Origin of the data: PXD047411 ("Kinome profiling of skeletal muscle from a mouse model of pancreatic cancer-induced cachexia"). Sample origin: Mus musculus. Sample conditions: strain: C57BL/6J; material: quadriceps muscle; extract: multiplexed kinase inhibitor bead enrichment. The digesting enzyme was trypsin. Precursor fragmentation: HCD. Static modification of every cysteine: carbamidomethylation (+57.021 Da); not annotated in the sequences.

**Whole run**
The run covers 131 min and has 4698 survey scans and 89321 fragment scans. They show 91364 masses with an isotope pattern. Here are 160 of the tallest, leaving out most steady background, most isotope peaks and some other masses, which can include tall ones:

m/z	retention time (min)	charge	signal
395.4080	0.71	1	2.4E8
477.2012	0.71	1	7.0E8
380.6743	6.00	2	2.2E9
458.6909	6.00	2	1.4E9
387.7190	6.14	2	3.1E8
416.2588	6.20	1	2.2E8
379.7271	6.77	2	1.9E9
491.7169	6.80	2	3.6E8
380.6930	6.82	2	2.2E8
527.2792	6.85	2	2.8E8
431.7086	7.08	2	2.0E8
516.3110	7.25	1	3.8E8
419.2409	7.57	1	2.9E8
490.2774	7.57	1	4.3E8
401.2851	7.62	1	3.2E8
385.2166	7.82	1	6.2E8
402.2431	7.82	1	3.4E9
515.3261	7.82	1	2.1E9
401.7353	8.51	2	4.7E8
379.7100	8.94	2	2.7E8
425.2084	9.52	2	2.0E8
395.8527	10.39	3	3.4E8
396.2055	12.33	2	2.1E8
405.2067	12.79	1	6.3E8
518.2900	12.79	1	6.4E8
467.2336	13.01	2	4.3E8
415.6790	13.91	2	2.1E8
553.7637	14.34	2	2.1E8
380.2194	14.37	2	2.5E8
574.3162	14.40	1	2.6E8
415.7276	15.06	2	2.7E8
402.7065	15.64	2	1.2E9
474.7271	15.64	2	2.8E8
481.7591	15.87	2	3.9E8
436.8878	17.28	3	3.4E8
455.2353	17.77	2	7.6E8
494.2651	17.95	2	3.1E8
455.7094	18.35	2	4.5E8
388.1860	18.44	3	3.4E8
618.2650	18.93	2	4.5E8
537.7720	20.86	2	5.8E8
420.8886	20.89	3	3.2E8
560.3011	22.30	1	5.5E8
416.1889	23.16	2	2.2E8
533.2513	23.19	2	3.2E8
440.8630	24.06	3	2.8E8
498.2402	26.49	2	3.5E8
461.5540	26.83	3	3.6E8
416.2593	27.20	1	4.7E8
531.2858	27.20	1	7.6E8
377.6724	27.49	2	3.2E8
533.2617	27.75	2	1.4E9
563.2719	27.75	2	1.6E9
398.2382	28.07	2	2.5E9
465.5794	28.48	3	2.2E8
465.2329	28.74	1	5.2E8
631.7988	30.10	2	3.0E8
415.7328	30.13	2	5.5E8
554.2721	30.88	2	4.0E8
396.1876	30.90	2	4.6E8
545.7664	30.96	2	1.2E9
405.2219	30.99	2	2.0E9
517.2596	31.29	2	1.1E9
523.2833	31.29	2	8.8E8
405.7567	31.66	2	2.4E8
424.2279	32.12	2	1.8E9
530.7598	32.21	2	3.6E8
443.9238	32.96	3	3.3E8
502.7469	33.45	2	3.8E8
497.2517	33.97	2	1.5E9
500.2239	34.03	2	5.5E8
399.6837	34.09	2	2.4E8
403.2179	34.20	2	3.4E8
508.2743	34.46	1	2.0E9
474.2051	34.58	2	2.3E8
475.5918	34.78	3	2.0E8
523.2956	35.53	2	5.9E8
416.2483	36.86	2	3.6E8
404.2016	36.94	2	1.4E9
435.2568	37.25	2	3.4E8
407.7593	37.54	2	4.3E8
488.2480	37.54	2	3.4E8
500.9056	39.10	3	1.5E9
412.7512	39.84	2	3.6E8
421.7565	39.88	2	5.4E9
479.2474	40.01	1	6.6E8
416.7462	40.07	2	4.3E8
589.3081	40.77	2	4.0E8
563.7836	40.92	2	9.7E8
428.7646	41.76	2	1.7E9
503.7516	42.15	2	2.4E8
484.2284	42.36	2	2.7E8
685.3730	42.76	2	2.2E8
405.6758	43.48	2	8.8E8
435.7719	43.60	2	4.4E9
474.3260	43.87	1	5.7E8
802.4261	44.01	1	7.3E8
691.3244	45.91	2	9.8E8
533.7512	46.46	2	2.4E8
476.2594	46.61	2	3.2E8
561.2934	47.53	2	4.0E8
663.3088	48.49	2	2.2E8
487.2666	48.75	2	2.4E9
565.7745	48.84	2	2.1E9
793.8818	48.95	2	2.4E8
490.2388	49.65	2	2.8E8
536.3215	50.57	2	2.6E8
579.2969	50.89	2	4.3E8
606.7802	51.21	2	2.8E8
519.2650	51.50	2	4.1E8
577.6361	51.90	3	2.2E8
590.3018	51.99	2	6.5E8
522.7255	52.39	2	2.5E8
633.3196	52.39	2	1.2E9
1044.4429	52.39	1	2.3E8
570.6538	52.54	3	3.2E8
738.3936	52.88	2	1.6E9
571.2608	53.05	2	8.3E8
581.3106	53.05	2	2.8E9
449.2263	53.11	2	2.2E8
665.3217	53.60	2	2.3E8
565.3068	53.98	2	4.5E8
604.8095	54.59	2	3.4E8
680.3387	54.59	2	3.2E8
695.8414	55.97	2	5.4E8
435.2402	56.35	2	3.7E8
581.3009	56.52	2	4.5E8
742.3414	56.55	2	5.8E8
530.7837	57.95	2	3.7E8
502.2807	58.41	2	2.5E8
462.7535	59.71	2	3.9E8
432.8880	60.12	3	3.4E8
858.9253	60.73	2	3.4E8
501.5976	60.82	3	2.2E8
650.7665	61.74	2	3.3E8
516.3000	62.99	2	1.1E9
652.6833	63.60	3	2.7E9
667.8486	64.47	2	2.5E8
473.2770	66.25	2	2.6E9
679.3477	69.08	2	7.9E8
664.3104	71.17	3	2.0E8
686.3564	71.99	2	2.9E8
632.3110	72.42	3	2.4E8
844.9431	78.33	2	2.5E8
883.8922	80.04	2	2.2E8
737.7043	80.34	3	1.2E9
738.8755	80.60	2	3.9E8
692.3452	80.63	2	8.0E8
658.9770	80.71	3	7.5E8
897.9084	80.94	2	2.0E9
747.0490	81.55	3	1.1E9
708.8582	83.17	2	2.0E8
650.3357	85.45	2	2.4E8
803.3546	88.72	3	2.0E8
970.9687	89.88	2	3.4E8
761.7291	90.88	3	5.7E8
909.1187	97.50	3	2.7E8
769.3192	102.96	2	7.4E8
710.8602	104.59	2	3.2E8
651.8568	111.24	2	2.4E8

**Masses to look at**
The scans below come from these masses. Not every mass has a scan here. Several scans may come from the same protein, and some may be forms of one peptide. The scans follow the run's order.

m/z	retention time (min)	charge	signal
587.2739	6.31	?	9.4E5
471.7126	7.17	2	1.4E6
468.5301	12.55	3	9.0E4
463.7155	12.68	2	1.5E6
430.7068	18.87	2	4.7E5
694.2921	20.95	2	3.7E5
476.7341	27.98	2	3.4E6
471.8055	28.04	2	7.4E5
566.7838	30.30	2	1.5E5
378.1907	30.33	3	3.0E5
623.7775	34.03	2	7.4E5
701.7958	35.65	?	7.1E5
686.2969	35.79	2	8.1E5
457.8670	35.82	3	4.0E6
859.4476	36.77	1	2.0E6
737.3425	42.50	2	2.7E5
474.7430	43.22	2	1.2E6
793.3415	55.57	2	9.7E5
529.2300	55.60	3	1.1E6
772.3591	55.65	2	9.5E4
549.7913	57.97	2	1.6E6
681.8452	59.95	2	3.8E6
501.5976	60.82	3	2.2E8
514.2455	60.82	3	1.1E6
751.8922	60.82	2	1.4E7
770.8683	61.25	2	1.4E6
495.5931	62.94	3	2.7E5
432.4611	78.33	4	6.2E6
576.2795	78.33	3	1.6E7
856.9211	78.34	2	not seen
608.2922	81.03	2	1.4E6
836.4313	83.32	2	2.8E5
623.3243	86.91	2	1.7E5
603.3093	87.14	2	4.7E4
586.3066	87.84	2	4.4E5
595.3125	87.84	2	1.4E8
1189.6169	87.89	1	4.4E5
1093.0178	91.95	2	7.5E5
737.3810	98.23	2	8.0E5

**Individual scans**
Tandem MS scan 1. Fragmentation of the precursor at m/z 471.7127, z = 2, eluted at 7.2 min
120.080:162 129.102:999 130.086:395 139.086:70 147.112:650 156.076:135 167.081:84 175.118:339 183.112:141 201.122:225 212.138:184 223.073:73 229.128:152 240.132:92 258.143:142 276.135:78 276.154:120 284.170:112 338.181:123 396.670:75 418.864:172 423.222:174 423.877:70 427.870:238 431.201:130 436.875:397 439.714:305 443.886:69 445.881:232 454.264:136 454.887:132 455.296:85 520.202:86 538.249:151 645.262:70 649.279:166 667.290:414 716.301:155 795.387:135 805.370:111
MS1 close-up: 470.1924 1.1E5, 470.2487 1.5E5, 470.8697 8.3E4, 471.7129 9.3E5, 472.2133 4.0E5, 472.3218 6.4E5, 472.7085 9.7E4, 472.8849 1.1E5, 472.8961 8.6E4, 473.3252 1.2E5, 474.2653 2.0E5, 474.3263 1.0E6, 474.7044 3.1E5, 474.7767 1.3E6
Ions assigned:
147.112 y_1
276.154 y_2
423.222 y_3
538.249 y_4
667.290 y_5
795.387 y_6
276.135 b_2
520.202 b_4
129.102 y_1-H2O
130.086 y_1-NH3
258.143 y_2-H2O
649.279 y_5-H2O
212.138 b_2-CH4SO
439.714 parent-CH4SO++
120.080 immonium F
Assignment: M[Oxidation]KEDFEK
Reliability: very high, 99%

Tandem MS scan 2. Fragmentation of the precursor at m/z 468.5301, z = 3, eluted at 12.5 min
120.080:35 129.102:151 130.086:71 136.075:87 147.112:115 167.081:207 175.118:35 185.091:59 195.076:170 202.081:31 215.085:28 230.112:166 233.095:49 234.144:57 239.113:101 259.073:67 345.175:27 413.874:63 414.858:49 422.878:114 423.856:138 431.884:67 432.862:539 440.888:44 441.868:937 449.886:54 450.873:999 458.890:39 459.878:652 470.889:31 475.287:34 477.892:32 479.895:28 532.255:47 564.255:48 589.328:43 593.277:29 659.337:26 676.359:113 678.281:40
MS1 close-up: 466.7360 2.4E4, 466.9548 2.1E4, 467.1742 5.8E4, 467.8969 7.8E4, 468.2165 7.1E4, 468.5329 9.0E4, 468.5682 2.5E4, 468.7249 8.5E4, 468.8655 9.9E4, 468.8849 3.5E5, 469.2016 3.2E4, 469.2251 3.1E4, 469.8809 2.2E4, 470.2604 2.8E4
Ions assigned:
147.112 y_1
564.255 y_9++
129.102 y_1-H2O
130.086 y_1-NH3
532.255 y_9-CH4SO++
259.073 b_2-H2O
120.080 immonium F
Assignment: EM[Oxidation]ANM[Oxidation]KEDFEK
Reliability: low, 60%

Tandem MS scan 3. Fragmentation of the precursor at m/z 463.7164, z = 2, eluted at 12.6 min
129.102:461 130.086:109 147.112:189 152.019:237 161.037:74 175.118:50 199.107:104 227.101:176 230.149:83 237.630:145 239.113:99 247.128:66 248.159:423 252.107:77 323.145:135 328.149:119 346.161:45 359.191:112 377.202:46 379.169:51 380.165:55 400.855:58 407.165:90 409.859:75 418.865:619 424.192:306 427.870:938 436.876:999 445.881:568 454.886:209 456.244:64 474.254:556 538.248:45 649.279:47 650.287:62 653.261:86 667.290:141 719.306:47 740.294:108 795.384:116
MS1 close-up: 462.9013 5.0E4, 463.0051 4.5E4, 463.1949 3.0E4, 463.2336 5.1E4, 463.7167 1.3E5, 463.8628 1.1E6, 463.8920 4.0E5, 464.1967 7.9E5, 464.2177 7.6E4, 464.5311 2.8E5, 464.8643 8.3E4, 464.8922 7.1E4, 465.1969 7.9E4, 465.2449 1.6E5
Compared with scan 1, this peptide measures about 15.99 Da lighter. The peaks in common include scan 1's y_1, y_4, y_5 and y_6.
Ions assigned:
147.112 y_1
538.248 y_4
667.290 y_5
795.384 y_6
129.102 y_1-H2O
130.086 y_1-NH3
649.279 y_5-H2O
Assignment: MKEDFEK
Reliability: high, 85%

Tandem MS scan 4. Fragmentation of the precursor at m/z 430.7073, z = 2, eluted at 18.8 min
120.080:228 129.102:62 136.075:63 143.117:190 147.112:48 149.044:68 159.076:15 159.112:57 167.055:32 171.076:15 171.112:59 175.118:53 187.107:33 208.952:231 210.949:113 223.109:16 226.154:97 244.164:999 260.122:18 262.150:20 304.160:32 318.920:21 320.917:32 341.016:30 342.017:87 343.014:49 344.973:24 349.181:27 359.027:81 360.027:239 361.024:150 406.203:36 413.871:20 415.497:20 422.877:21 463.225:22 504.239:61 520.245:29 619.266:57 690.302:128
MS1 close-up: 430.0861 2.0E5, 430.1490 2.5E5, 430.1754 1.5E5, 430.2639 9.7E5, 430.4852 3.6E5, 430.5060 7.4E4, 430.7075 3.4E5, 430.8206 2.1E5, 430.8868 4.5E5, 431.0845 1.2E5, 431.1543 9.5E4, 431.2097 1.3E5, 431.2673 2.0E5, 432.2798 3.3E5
Ions assigned:
175.118 y_1
304.160 y_2
504.239 y_4
619.266 y_5
690.302 y_6
171.112 b_2
143.117 a_2
Assignment: GLADAEER
Reliability: high, 85%

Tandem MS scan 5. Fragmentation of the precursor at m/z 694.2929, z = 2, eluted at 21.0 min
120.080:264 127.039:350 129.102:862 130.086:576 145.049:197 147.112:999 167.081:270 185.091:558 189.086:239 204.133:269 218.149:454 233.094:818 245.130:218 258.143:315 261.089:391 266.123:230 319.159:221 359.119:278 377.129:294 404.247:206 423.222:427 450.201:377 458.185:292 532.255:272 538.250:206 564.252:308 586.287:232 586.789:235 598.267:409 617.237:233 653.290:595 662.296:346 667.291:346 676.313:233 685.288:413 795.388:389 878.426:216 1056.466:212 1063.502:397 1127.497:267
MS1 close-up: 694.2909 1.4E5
Relative to scan 1, the neutral mass is about 445.16 Da heavier. Shared peaks include that scan's y_1, y_3, y_4, y_5 and y_6.
Ions assigned:
147.112 y_1
423.222 y_3
538.250 y_4
667.291 y_5
795.388 y_6
1056.466 y_8
1127.497 y_9
564.252 y_9++
261.089 b_2
129.102 y_1-H2O
130.086 y_1-NH3
258.143 y_2-H2O
878.426 y_7-CH4SO
1063.502 y_9-CH4SO
532.255 y_9-CH4SO++
233.094 a_2
662.296 parent-CH4SO++
685.288 parent-H2O++
120.080 immonium F
Assignment: EMANM[Oxidation]KEDFEK
Reliability: very high, 99%

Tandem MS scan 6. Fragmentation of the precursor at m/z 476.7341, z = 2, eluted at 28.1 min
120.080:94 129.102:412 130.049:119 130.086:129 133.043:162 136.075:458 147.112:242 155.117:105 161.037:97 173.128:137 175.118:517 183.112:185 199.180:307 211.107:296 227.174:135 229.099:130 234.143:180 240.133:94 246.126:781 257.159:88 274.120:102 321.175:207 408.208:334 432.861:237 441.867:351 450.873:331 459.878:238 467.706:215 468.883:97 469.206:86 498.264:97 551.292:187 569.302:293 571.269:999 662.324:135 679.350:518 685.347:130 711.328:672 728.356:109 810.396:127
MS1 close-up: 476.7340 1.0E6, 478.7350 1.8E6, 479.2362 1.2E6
Ions assigned:
175.118 y_1
551.292 y_4
679.350 y_5
274.120 b_2
257.159 y_2-NH3
662.324 y_5-NH3
133.043 a_1
246.126 a_2
136.075 immonium Y
Assignment: CIQYNVR
Reliability: high, 90%

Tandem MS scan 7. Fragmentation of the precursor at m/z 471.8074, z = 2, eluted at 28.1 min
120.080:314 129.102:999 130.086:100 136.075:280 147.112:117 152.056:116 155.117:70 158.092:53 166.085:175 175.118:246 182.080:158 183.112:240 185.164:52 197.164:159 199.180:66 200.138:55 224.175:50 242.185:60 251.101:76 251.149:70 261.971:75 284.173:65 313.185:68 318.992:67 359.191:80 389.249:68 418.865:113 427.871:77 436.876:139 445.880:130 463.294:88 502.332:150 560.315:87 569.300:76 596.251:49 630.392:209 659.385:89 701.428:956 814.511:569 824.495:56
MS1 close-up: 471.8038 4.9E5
Ions assigned:
175.118 y_1
389.249 y_3
502.332 y_4
630.392 y_5
701.428 y_6
814.511 y_7
242.185 b_2
158.092 y_1-NH3
224.175 b_2-H2O
463.294 parent-NH3++
313.185 internal-LAQ
Assignment: KLAQLITR
Reliability: low, 50%
Lower-ranked matches: KLAQIITR (low, 50%)
The sequence fits with Ile and with Leu.

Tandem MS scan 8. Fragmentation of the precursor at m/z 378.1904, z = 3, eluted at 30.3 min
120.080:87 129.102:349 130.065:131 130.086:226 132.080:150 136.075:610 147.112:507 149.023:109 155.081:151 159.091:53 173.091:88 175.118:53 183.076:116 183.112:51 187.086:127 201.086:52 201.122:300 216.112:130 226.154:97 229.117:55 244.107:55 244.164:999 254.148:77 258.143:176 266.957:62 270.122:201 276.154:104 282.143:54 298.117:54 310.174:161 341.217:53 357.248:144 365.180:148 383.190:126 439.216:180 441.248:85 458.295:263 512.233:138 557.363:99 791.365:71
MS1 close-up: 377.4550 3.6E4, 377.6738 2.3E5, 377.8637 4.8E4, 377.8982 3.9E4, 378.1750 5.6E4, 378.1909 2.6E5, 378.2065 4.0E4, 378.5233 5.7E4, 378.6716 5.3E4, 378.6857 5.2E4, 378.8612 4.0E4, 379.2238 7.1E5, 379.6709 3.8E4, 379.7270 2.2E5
Ions assigned:
147.112 y_1
310.174 y_2
791.365 y_6
229.117 b_2
129.102 y_1-H2O
130.086 y_1-NH3
439.216 b_4-H2O
201.122 a_2
136.075 immonium Y
Assignment: IDIDHTQYK
Reliability: very high, 98%

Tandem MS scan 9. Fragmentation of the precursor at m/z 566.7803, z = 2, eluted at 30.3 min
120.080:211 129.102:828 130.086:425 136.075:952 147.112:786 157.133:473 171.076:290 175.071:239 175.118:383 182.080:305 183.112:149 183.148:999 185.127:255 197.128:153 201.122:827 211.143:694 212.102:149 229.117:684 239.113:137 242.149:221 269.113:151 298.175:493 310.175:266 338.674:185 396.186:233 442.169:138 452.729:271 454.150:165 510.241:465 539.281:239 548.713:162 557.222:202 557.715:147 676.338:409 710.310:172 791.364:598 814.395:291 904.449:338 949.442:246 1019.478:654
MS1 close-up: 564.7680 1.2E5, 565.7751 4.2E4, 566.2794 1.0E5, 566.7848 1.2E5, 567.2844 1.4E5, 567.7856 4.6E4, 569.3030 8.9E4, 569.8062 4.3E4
Same neutral mass as scan 8, in a different charge state and at about the same time. The peaks in common include that scan's b_2, y_1, y_2 and y_6.
Ions assigned:
147.112 y_1
310.175 y_2
539.281 y_4
676.338 y_5
338.674 y_5++
791.364 y_6
396.186 y_6++
904.449 y_7
452.729 y_7++
1019.478 y_8
510.241 y_8++
229.117 b_2
129.102 y_1-H2O
130.086 y_1-NH3
201.122 a_2
239.113 internal-HT
136.075 immonium Y
Assignment: IDIDHTQYK
Reliability: very high, 99%

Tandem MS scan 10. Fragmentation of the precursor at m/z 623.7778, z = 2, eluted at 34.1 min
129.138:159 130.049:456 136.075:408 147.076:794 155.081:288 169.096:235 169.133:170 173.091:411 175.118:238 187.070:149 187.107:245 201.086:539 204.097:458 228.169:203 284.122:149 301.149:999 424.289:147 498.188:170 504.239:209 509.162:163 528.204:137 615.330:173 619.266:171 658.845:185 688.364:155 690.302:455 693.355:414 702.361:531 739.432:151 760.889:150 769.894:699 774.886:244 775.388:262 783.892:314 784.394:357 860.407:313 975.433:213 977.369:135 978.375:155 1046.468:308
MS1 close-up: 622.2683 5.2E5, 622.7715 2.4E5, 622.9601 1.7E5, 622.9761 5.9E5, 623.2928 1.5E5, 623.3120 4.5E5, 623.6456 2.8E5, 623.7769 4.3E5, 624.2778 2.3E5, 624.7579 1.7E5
Against scan 4, the neutral mass is about 386.14 Da heavier. Recurring here: scan 4's y_1, y_4, y_5 and y_6.
Ions assigned:
175.118 y_1
504.239 y_4
619.266 y_5
690.302 y_6
860.407 y_8
975.433 y_9
1046.468 y_10
201.086 b_2
173.091 a_2
Assignment: AEADGLADAEER
Reliability: very high, 99%

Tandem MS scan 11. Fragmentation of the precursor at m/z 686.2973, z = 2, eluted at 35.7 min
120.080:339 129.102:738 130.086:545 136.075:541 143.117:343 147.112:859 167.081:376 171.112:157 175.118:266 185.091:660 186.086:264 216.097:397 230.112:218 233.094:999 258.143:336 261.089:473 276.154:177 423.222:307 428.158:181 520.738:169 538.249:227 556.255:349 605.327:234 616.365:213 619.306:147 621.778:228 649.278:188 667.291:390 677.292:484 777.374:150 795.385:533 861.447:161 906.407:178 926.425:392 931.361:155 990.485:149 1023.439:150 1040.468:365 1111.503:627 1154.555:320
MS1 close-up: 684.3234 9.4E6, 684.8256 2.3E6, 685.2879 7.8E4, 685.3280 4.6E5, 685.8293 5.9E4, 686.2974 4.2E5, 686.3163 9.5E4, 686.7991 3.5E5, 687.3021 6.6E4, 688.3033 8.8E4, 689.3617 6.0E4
Relative to scan 5, the neutral mass is about 15.99 Da lighter. Recurring here: scan 5's b_2, y_1, y_3, y_4, y_5 and y_6. Shifted by that mass, divided by the ion's charge: scan 5's y_8 to 1040.468, y_9 to 1111.503, y_9++ to 556.255.
Ions assigned:
147.112 y_1
276.154 y_2
423.222 y_3
538.249 y_4
667.291 y_5
795.385 y_6
926.425 y_7
1040.468 y_8
520.738 y_8++
1111.503 y_9
556.255 y_9++
621.778 y_10++
261.089 b_2
129.102 y_1-H2O
130.086 y_1-NH3
258.143 y_2-H2O
649.278 y_5-H2O
777.374 y_6-H2O
1023.439 y_8-NH3
428.158 b_4-H2O
931.361 b_8-H2O
233.094 a_2
677.292 parent-H2O++
186.086 internal-AN
120.080 immonium F
Assignment: EMANMKEDFEK
Reliability: very high, 99%

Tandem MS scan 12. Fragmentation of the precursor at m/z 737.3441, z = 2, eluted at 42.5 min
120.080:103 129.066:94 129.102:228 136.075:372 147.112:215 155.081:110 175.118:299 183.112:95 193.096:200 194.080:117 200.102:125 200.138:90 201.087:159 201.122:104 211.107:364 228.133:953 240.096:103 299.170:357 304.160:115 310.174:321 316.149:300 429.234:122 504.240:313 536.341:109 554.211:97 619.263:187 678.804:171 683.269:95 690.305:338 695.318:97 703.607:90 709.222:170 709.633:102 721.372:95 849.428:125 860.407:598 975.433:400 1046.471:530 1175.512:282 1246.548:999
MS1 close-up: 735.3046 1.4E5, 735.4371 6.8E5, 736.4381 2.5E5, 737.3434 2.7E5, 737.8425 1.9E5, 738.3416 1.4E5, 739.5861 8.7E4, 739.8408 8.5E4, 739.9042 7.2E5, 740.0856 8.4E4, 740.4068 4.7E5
Relative to scan 10, the neutral mass is about 227.13 Da heavier. Shared peaks include that scan's y_1, y_4, y_5, y_6, y_8, y_9 and y_10.
Ions assigned:
175.118 y_1
304.160 y_2
504.240 y_4
619.263 y_5
690.305 y_6
860.407 y_8
975.433 y_9
1046.471 y_10
1175.512 y_11
1246.548 y_12
228.133 b_2
299.170 b_3
678.804 y_13-H2O++
211.107 b_2-NH3
200.138 a_2
200.102 internal-QA
201.087 internal-AE
Assignment: VQAEADGLADAEER
Reliability: very high, 99%

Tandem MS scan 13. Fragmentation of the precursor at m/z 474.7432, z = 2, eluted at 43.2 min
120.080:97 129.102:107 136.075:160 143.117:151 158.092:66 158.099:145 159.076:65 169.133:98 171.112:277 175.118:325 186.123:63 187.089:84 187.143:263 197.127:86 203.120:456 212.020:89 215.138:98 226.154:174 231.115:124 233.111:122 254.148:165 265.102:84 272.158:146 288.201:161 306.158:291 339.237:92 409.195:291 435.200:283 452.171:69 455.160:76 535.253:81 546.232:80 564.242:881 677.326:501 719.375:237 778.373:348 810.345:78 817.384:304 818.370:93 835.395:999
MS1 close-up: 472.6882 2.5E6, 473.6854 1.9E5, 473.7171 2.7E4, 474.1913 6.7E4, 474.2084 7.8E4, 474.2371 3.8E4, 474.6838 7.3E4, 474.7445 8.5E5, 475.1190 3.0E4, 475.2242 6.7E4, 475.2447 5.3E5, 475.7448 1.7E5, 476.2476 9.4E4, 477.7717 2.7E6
Ions assigned:
175.118 y_1
306.158 y_2
435.200 y_3
564.242 y_4
677.326 y_5
778.373 y_6
835.395 y_7
171.112 b_2
272.158 b_3
158.092 y_1-NH3
546.232 y_4-H2O
817.384 y_7-H2O
818.370 y_7-NH3
409.195 y_7-H2O++
254.148 b_3-H2O
143.117 a_2
159.076 internal-GT
187.143 internal-TL-CO
197.127 internal-TL-H2O
215.138 internal-TL
Assignment: LGTLEEMR
Reliability: very high, 99%

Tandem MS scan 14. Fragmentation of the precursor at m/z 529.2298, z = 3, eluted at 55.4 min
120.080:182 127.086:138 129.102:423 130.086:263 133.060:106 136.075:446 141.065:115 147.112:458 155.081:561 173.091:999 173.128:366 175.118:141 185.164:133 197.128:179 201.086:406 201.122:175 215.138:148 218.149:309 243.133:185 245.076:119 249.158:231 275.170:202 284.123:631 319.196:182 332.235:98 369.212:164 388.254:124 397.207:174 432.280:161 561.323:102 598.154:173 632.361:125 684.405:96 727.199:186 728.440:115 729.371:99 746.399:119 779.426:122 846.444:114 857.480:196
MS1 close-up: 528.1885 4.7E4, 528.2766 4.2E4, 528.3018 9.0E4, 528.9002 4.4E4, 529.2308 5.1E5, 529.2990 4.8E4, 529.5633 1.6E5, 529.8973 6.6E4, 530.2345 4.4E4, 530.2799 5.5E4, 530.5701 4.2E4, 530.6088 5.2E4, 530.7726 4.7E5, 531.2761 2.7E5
Ions assigned:
147.112 y_1
218.149 y_2
319.196 y_3
432.280 y_4
561.323 y_5
632.361 y_6
746.399 y_7
201.086 b_2
598.154 b_5
727.199 b_6
129.102 y_1-H2O
130.086 y_1-NH3
201.122 y_2-NH3
729.371 y_7-NH3
173.091 a_2
197.128 internal-LT-H2O
215.138 internal-LT
243.133 internal-EI
245.076 internal-ED
Assignment: AEDEEEINAELTAK + an aluminium ion in place of three protons (+23.958 Da) (site open)
Reliability: high, 90%

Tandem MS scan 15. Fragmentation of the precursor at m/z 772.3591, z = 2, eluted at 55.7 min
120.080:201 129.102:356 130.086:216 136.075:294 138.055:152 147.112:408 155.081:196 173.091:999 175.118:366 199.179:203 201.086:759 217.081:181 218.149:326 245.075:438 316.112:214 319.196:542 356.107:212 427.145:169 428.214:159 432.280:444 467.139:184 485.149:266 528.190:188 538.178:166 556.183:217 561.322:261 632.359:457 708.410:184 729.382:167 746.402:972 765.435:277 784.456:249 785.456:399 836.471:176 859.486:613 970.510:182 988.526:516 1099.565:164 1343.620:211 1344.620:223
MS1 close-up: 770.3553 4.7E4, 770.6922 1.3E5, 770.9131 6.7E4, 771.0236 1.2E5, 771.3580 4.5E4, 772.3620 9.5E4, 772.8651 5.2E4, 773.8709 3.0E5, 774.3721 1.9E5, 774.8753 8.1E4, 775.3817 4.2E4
Against scan 14, this peptide measures about 41.96 Da lighter. Shared peaks include that scan's b_2, y_1, y_2, y_3, y_4, y_5, y_6 and y_7. Shifted by that mass: that scan's b_5 to 556.183.
Ions assigned:
147.112 y_1
218.149 y_2
319.196 y_3
432.280 y_4
561.322 y_5
632.359 y_6
746.402 y_7
859.486 y_8
988.526 y_9
1099.565 y_10
1343.620 y_12
201.086 b_2
316.112 b_3
556.183 b_5
129.102 y_1-H2O
130.086 y_1-NH3
970.510 y_9-H2O
427.145 b_4-H2O
538.178 b_5-H2O
173.091 a_2
528.190 a_5
217.081 internal-ED-CO
245.075 internal-ED
356.107 internal-DEE[Dehydrated]
428.214 internal-EINA
485.149 internal-EDEE[Dehydrated]
1344.620 y_12 isotope
Assignment: AEDEE[Dehydrated]EINAELTAK
Reliability: low, 50%
Lower-ranked matches: AEDE[Dehydrated]EEINAELTAK (very low, 35%)
The fragments leave the site open.

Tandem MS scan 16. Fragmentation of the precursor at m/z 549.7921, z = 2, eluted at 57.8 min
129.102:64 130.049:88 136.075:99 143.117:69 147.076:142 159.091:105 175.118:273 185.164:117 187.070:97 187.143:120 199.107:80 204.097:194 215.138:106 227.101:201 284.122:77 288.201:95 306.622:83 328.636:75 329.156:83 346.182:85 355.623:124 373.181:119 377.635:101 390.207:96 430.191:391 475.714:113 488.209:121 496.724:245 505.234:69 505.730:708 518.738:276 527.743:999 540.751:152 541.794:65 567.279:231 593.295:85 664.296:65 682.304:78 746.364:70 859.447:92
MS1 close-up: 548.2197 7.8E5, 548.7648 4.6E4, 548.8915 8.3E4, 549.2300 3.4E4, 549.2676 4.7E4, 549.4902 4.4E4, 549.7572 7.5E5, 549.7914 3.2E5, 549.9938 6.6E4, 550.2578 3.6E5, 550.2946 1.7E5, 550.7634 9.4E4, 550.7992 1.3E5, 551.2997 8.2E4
Ions assigned:
147.076 y_1
204.097 y_2
430.191 y_4
130.049 y_1-NH3
187.070 y_2-NH3
185.164 a_2
Assignment: VLNASAIPEGQ
Reliability: moderate, 75%

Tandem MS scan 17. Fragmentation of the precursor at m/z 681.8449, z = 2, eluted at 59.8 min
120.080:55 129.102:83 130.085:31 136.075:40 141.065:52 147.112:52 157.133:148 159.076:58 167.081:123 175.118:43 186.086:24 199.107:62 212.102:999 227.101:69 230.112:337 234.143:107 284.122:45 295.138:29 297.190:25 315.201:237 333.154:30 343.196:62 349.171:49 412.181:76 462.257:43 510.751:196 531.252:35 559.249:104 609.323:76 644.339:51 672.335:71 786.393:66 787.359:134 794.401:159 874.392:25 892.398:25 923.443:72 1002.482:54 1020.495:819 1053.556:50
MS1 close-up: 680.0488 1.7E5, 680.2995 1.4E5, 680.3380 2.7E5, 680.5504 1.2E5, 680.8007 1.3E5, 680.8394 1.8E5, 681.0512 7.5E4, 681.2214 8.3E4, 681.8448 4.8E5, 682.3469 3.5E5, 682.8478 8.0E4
Ions assigned:
147.112 y_1
234.143 y_2
349.171 y_3
462.257 y_4
609.323 y_5
794.401 y_7
923.443 y_8
1020.495 y_9
510.751 y_9++
159.076 b_2
230.112 b_3
343.196 b_4
129.102 y_1-H2O
130.085 y_1-NH3
1002.482 y_9-H2O
141.065 b_2-H2O
212.102 b_3-H2O
315.201 a_4
186.086 internal-GQ
199.107 internal-PE-CO
227.101 internal-PE
284.122 internal-PEG
333.154 internal-GQF
412.181 internal-PEGQ
559.249 internal-PEGQF
672.335 internal-PEGQFI
120.080 immonium F
Assignment: ASAIPEGQFIDSK
Reliability: very high, 99%

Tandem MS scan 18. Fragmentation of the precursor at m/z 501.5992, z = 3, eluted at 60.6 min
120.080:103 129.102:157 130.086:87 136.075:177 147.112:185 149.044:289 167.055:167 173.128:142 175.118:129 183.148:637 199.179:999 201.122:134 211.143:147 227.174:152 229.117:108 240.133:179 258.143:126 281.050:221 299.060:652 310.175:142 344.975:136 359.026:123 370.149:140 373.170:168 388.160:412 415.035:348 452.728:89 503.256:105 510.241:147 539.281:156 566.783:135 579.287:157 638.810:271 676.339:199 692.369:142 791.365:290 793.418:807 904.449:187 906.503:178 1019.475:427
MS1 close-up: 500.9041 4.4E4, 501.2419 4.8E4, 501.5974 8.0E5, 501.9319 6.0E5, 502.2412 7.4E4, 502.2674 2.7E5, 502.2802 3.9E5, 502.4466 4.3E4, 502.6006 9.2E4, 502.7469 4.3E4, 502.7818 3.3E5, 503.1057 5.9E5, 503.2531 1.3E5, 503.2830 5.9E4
Against scan 8, the neutral mass is about 370.23 Da heavier. The peaks in common include that scan's y_1, y_2 and y_6.
Ions assigned:
147.112 y_1
310.175 y_2
539.281 y_4
676.339 y_5
791.365 y_6
904.449 y_7
452.728 y_7++
1019.475 y_8
510.241 y_8++
566.783 y_9++
638.810 y_11++
227.174 b_2
129.102 y_1-H2O
130.086 y_1-NH3
199.179 a_2
240.133 internal-LGS-H2O
258.143 internal-LGS
373.170 internal-GSID
136.075 immonium Y
Assignment: LLGSIDIDHTQYK
Reliability: very high, 99%

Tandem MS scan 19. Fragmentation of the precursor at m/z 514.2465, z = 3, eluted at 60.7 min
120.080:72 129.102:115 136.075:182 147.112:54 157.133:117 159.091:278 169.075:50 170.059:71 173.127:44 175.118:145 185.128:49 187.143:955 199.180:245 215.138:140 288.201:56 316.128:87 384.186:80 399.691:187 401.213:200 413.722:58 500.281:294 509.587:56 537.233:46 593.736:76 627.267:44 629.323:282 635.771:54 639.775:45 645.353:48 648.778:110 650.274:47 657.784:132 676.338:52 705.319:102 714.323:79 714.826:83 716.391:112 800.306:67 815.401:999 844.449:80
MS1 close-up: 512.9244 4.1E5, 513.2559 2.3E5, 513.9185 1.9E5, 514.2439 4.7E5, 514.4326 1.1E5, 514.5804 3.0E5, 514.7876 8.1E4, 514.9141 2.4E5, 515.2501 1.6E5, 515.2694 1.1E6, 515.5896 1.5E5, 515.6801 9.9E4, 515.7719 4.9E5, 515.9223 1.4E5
Ions assigned:
147.112 y_1
676.338 y_5
657.784 y_11++
714.323 y_12++
129.102 y_1-H2O
648.778 y_11-H2O++
705.319 y_12-H2O++
199.180 a_2
136.075 immonium Y
714.826 y_12++ isotope
Assignment: LLGSIDIDHTQYK with a calcium ion in place of two protons (+37.947 Da); the site is not settled
Reliability: low, 40%

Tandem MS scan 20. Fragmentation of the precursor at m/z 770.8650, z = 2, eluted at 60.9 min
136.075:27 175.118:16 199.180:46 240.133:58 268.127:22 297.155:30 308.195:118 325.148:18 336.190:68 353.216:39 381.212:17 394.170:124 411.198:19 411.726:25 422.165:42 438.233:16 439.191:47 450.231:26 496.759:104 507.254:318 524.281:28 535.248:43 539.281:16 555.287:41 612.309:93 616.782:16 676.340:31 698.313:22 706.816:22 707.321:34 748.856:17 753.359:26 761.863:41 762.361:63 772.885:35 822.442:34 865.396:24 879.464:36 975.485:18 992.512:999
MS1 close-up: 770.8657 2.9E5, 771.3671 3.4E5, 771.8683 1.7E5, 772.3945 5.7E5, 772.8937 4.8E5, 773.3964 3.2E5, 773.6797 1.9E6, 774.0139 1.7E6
Ions assigned:
438.233 y_3
539.281 y_4
676.340 y_5
865.396 b_8
353.216 b_4-H2O
199.180 a_2
761.863 parent-H2O++
762.361 parent-NH3++
136.075 immonium Y
Assignment: LLGSIDIDHTQYK and a calcium ion in place of two protons (+37.947 Da), position not fixed by the fragments
Reliability: low, 40%

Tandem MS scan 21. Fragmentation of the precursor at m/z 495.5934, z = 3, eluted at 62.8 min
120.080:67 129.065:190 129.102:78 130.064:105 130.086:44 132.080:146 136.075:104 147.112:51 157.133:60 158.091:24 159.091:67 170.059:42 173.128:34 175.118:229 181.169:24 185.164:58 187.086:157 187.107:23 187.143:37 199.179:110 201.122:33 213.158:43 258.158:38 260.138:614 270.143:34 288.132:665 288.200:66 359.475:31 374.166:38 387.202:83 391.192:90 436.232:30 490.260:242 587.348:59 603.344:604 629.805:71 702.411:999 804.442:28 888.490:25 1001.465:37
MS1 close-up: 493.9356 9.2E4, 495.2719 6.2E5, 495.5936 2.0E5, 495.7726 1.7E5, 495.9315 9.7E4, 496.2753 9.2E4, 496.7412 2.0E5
Ions assigned:
147.112 y_1
270.143 y_4++
1001.465 y_8
629.805 y_11++
129.102 y_1-H2O
130.086 y_1-NH3
199.179 a_2
136.075 immonium Y
Assignment: LLGSID[Dehydrated]IDHTQYK
Reliability: very low, 15%
Lower-ranked matches: LLGSIDID[Dehydrated]HTQYK (very low, 15%)
The fragments leave the site open.

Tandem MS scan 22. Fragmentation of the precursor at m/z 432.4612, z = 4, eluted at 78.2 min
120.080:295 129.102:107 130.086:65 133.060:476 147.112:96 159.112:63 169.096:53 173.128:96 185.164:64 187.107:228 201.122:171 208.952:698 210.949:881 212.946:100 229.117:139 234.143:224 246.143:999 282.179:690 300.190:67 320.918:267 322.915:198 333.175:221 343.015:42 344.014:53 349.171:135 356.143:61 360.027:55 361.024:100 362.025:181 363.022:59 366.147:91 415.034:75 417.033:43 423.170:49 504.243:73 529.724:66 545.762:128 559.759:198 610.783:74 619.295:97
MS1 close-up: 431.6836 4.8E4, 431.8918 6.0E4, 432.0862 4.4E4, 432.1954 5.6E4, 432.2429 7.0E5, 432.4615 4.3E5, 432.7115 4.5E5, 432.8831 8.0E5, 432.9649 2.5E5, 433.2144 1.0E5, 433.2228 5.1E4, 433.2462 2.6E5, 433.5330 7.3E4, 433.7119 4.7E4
Ions assigned:
147.112 y_1
234.143 y_2
349.171 y_3
529.724 y_9++
129.102 y_1-H2O
130.086 y_1-NH3
185.164 a_2
120.080 immonium F
Assignment: VLNASAIPEGQFIDSK + a calcium ion in place of two protons (+37.947 Da) (site open)
Reliability: low, 40%

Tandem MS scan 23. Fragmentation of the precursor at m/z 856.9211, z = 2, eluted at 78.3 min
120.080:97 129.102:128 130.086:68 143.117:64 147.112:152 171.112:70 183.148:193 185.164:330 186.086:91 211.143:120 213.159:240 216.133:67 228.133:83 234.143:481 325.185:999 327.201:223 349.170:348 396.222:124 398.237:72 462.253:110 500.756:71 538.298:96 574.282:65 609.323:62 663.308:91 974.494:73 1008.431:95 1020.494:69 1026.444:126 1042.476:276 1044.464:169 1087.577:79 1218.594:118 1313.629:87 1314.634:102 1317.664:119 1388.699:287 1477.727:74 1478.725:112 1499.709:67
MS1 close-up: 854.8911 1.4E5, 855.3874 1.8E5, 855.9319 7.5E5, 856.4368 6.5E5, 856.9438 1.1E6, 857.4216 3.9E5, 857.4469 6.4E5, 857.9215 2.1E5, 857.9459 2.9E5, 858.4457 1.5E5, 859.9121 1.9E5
Compared with scan 17, this peptide measures about 350.15 Da heavier. The peaks in common include scan 17's y_1, y_2, y_3, y_4 and y_5.
Ions assigned:
147.112 y_1
234.143 y_2
349.170 y_3
462.253 y_4
609.323 y_5
213.159 b_2
327.201 b_3
398.237 b_4
129.102 y_1-H2O
130.086 y_1-NH3
216.133 y_2-H2O
1026.444 y_9-H2O
538.298 b_6-H2O
185.164 a_2
183.148 internal-IP-CO
186.086 internal-NA
211.143 internal-IP
228.133 internal-LN
120.080 immonium F
Assignment: VLNASAIPEGQFIDSK with an aluminium ion in place of three protons (+23.958 Da) (unlocalised)
Reliability: high, 90%

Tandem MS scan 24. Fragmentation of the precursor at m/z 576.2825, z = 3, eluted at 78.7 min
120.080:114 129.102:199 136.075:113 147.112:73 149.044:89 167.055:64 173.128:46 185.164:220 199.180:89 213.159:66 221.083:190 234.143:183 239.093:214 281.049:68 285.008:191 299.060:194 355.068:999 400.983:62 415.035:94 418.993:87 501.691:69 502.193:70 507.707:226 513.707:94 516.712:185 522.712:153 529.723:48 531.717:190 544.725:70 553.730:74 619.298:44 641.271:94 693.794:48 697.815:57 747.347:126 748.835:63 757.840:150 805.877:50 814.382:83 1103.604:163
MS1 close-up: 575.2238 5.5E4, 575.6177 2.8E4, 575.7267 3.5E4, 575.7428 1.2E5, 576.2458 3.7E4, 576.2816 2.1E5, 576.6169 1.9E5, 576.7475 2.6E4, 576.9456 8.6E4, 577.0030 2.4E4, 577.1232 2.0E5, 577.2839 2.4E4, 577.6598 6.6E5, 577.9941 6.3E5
Ions assigned:
147.112 y_1
234.143 y_2
529.723 y_9++
757.840 y_14++
814.382 y_15++
213.159 b_2
129.102 y_1-H2O
748.835 y_14-H2O++
805.877 y_15-NH3++
185.164 a_2
120.080 immonium F
Assignment: VLNASAIPEGQFIDSK, carrying a potassium ion in place of a proton (+37.956 Da) at an undetermined site
Reliability: low, 40%

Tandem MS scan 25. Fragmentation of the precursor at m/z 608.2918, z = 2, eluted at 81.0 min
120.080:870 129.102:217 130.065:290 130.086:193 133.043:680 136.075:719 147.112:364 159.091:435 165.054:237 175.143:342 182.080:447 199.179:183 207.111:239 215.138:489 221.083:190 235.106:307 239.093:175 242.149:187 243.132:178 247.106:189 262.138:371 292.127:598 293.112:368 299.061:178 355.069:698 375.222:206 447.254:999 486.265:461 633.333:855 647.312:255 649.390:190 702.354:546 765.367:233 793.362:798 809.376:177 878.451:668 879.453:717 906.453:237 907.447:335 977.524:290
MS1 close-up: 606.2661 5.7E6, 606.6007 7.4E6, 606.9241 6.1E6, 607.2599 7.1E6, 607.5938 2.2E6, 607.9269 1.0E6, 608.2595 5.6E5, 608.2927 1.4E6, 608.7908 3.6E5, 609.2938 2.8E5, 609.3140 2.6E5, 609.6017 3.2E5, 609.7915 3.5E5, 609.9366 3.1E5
Ions assigned:
182.080 y_1
486.265 b_4
633.333 b_5
793.362 b_6
906.453 b_7
292.127 y_2-H2O
293.112 y_2-NH3
765.367 a_6
878.451 a_7
120.080 immonium F
133.043 immonium C(cam)
136.075 immonium Y
879.453 a_7 isotope
Assignment: RESIFCIQY
Reliability: very high, 99%

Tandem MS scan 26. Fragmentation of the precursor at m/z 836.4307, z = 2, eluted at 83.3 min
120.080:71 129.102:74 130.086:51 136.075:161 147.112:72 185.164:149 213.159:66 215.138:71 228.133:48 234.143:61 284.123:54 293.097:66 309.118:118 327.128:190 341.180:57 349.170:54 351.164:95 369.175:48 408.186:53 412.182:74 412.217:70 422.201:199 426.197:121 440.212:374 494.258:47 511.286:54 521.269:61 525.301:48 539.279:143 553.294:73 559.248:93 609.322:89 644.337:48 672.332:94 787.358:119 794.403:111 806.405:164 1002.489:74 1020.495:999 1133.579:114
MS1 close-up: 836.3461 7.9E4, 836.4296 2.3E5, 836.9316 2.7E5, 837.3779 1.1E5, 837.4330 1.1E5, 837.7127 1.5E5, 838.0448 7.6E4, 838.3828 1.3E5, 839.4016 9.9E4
Against scan 23, this peptide measures about 40.98 Da lighter. Shared peaks include scan 23's b_2, y_1, y_2, y_3 and y_5.
Ions assigned:
147.112 y_1
234.143 y_2
349.170 y_3
609.322 y_5
794.403 y_7
1020.495 y_9
1133.579 y_10
213.159 b_2
539.279 b_6
129.102 y_1-H2O
130.086 y_1-NH3
1002.489 y_9-H2O
521.269 b_6-H2O
185.164 a_2
511.286 a_6
284.123 internal-PEG
327.128 internal-N[Ammonia-loss]ASA
369.175 internal-LN[Ammonia-loss]AS
412.182 internal-PEGQ
559.248 internal-PEGQF
672.332 internal-PEGQFI
120.080 immonium F
Assignment: VLN[Ammonia-loss]ASAIPEGQFIDSK
Reliability: moderate, 70%

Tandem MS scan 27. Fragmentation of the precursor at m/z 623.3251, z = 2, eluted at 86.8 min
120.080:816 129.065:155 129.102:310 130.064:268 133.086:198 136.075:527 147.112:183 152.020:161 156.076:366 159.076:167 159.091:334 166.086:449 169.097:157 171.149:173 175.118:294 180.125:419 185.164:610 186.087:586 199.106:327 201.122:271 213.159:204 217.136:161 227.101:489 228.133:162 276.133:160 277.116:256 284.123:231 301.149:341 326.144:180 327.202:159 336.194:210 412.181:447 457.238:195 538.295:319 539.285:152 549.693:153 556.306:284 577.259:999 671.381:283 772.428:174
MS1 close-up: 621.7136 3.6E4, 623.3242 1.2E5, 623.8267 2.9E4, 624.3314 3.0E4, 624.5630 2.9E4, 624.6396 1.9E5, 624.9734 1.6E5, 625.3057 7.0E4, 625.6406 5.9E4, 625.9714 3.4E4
Ions assigned:
166.086 y_1
577.259 y_5
213.159 b_2
327.202 b_3
556.306 b_6
276.133 y_2-H2O
277.116 y_2-NH3
538.295 b_6-H2O
539.285 b_6-NH3
185.164 a_2
284.123 internal-PEG
412.181 internal-PEGQ
120.080 immonium F
Assignment: VLNASAIPEGQF
Reliability: high, 90%

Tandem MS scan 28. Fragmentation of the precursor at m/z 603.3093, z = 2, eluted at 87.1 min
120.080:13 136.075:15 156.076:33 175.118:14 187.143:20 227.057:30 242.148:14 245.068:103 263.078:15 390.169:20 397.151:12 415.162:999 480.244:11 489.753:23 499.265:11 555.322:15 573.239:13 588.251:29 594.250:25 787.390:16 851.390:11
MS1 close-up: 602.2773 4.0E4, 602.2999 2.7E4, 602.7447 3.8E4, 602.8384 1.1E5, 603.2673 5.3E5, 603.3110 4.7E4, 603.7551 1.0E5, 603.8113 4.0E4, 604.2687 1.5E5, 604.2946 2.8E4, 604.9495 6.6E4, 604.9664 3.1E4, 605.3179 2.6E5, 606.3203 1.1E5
Ions assigned:
175.118 y_1
851.390 y_7
242.148 b_3
787.390 y_7-CH4SO
Assignment: AGLLGTLEEM[Oxidation]R
Reliability: high, 90%

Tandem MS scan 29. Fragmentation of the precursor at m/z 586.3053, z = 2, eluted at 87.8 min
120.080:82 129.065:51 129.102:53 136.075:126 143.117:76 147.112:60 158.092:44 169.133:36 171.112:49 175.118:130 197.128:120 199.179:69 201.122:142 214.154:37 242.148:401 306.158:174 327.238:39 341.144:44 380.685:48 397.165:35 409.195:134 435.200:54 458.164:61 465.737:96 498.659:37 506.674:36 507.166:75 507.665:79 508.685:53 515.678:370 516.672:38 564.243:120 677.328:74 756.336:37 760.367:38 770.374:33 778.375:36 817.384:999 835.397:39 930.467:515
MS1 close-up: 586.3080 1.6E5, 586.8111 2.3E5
Ions assigned: none made
Assignment: unknown

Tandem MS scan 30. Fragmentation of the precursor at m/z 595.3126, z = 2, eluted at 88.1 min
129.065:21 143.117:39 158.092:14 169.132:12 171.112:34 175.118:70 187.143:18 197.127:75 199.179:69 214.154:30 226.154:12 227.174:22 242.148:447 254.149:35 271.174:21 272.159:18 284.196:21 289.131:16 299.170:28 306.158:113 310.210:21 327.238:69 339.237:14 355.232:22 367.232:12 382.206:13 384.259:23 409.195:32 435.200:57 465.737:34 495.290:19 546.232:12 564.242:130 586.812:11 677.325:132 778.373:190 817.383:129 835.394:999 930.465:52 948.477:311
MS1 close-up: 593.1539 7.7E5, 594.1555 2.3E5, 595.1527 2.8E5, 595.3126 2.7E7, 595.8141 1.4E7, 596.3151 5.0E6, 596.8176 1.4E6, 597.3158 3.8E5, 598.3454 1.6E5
Against scan 28, this peptide measures about 15.99 Da lighter. The peaks in common include that scan's b_3 and y_1. Moved by the same mass: that scan's y_7 to 835.394.
Ions assigned:
175.118 y_1
306.158 y_2
435.200 y_3
564.242 y_4
677.325 y_5
778.373 y_6
835.394 y_7
948.477 y_8
129.065 b_2
242.148 b_3
355.232 b_4
158.092 y_1-NH3
289.131 y_2-NH3
546.232 y_4-H2O
817.383 y_7-H2O
409.195 y_7-H2O++
930.465 y_8-H2O
465.737 y_8-H2O++
495.290 b_6-H2O
214.154 a_3
327.238 a_4
143.117 internal-GL-CO
171.112 internal-GL
199.179 internal-LL-CO
227.174 internal-LL
254.149 internal-LGT-H2O
272.159 internal-LGT
284.196 internal-GLL
Assignment: AGLLGTLEEMR
Reliability: very high, 99%

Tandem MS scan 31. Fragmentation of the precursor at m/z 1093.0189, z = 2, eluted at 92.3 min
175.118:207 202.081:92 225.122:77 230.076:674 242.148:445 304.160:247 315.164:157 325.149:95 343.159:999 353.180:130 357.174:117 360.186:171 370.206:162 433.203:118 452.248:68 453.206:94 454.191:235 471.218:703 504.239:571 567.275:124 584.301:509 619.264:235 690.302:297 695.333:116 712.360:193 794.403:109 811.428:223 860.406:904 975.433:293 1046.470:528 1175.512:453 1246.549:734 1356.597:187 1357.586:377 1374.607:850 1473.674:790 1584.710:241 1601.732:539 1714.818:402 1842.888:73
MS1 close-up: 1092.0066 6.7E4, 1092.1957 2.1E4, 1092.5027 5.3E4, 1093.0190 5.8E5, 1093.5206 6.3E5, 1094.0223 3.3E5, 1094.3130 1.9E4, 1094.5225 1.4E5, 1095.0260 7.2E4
Against scan 12, the neutral mass is about 711.35 Da heavier. The peaks in common include that scan's y_4, y_5, y_6, y_8, y_9, y_10, y_11 and y_12.
Ions assigned:
175.118 y_1
304.160 y_2
433.203 y_3
504.239 y_4
619.264 y_5
690.302 y_6
860.406 y_8
975.433 y_9
1046.470 y_10
1175.512 y_11
1246.549 y_12
1374.607 y_13
1473.674 y_14
1601.732 y_15
1714.818 y_16
1842.888 y_17
230.076 b_2
343.159 b_3
471.218 b_4
584.301 b_5
712.360 b_6
811.428 b_7
1356.597 y_13-H2O
1357.586 y_13-NH3
1584.710 y_15-NH3
325.149 b_3-H2O
453.206 b_4-H2O
454.191 b_4-NH3
567.275 b_5-NH3
695.333 b_6-NH3
794.403 b_7-NH3
202.081 a_2
315.164 a_3
242.148 internal-LQ
357.174 internal-DLQ
370.206 internal-QLQ
Assignment: NDLQLQVQAEADGLADAEER
Reliability: very high, 99%

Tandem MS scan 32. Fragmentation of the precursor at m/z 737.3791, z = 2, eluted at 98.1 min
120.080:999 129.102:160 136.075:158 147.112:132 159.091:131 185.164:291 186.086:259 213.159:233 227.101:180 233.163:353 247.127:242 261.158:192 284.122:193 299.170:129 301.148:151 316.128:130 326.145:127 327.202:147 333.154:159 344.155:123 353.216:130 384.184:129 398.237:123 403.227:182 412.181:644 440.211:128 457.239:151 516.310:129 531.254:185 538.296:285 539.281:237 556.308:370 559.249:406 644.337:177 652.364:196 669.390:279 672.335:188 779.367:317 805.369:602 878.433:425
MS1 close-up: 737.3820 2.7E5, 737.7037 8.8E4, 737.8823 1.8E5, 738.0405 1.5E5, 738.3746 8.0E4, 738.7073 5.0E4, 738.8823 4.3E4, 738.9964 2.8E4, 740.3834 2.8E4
Relative to scan 27, this peptide measures about 228.11 Da heavier. The peaks in common include scan 27's b_2, b_3 and b_6. Moved by the same mass: scan 27's y_5 to 805.369 (y_7 here).
Ions assigned:
247.127 y_2
805.369 y_7
213.159 b_2
327.202 b_3
398.237 b_4
556.308 b_6
669.390 b_7
538.296 b_6-H2O
539.281 b_6-NH3
652.364 b_7-NH3
185.164 a_2
186.086 internal-NA
227.101 internal-PE
233.163 internal-FI-CO
261.158 internal-FI
284.122 internal-PEG
299.170 internal-LNA
333.154 internal-GQF
344.155 internal-NASA
412.181 internal-PEGQ
559.249 internal-PEGQF
672.335 internal-PEGQFI
120.080 immonium F
Assignment: VLNASAIPEGQFID
Reliability: high, 90%

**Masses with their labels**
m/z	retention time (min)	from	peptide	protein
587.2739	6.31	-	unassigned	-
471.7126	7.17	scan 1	M[Oxidation]KEDFEK	Myh4
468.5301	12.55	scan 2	EM[Oxidation]ANM[Oxidation]KEDFEK (uncertain)	Myh4, if the peptide is right
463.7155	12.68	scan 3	MKEDFEK	Myh4
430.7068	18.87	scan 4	GLADAEER	Myh4 (or a close relative)
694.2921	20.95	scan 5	EMANM[Oxidation]KEDFEK	Myh4
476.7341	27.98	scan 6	CIQYNVR	Myh4 (or a close relative)
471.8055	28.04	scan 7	KLAQLITR (I or L uncertain)	Myh4 (or a close relative)
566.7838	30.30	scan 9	IDIDHTQYK	Myh4 (or a close relative)
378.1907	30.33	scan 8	IDIDHTQYK	Myh4 (or a close relative)
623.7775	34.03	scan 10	AEADGLADAEER	Myh4
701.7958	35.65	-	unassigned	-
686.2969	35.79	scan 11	EMANMKEDFEK	Myh4
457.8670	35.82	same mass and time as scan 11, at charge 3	EMANMKEDFEK	Myh4
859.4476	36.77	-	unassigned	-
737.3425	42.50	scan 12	VQAEADGLADAEER	Myh4
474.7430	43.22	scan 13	LGTLEEMR	Myh4 (or a close relative)
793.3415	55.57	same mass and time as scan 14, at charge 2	AEDEEEINAELTAK and an aluminium ion in place of three protons (+23.958 Da), position not fixed by the fragments	Myh4 (or a close relative)
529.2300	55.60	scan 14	AEDEEEINAELTAK plus an aluminium ion in place of three protons (+23.958 Da), site not determined	Myh4 (or a close relative)
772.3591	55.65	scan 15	AEDEE[Dehydrated]EINAELTAK (site uncertain)	Myh4 (or a close relative)
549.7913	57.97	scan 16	VLNASAIPEGQ (uncertain)	Myh4 (or a close relative), if the peptide is right
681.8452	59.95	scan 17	ASAIPEGQFIDSK	Myh4 (or a close relative)
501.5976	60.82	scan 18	LLGSIDIDHTQYK	Myh4 (or a close relative)
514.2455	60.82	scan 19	LLGSIDIDHTQYK with a calcium ion in place of two protons (+37.947 Da); the site is not settled (only a guess)	Myh4 (or a close relative), if the peptide is right
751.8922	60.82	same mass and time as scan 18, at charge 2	LLGSIDIDHTQYK	Myh4 (or a close relative)
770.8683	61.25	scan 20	LLGSIDIDHTQYK and a calcium ion in place of two protons (+37.947 Da), position not fixed by the fragments (only a guess)	Myh4 (or a close relative), if the peptide is right
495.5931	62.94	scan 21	LLGSID[Dehydrated]IDHTQYK (only a guess)	Myh4 (or a close relative), if the peptide is right
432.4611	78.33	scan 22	VLNASAIPEGQFIDSK + a calcium ion in place of two protons (+37.947 Da) (site open) (only a guess)	Myh4 (or a close relative), if the peptide is right
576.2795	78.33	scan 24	VLNASAIPEGQFIDSK and a potassium ion in place of a proton (+37.956 Da), position not fixed by the fragments (only a guess)	Myh4 (or a close relative), if the peptide is right
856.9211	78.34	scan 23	VLNASAIPEGQFIDSK and an aluminium ion in place of three protons (+23.958 Da), position not fixed by the fragments	Myh4 (or a close relative)
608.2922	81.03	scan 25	RESIFCIQY	Myh4 (or a close relative)
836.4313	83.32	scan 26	VLN[Ammonia-loss]ASAIPEGQFIDSK (uncertain)	Myh4 (or a close relative), if the peptide is right
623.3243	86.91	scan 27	VLNASAIPEGQF	Myh4 (or a close relative)
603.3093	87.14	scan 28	AGLLGTLEEM[Oxidation]R	Myh4 (or a close relative)
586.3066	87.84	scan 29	unassigned	-
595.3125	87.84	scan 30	AGLLGTLEEMR	Myh4 (or a close relative)
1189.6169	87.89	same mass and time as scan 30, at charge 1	AGLLGTLEEMR	Myh4 (or a close relative)
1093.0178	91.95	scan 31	NDLQLQVQAEADGLADAEER	Myh4
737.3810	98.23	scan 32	VLNASAIPEGQFID	Myh4 (or a close relative)

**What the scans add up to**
- Scans 1, 3, 4, 5, 6, 7, 8, 9, 10, 11, 12, 13, 14, 15, 17, 18, 23, 25, 27, 28, 30, 31 and 32: 18 peptides of Myosin-4 (Myh4, Q5SX39). These scans cover residues 728-743, 749-761, 771-781, 784-791, 812-823, 852-862, 889-908 and 930-943 of its 1939 residues. 13 of the peptides could also come from a close relative. Scans 2, 16, 19, 20, 21, 22, 24 and 26 may belong here too.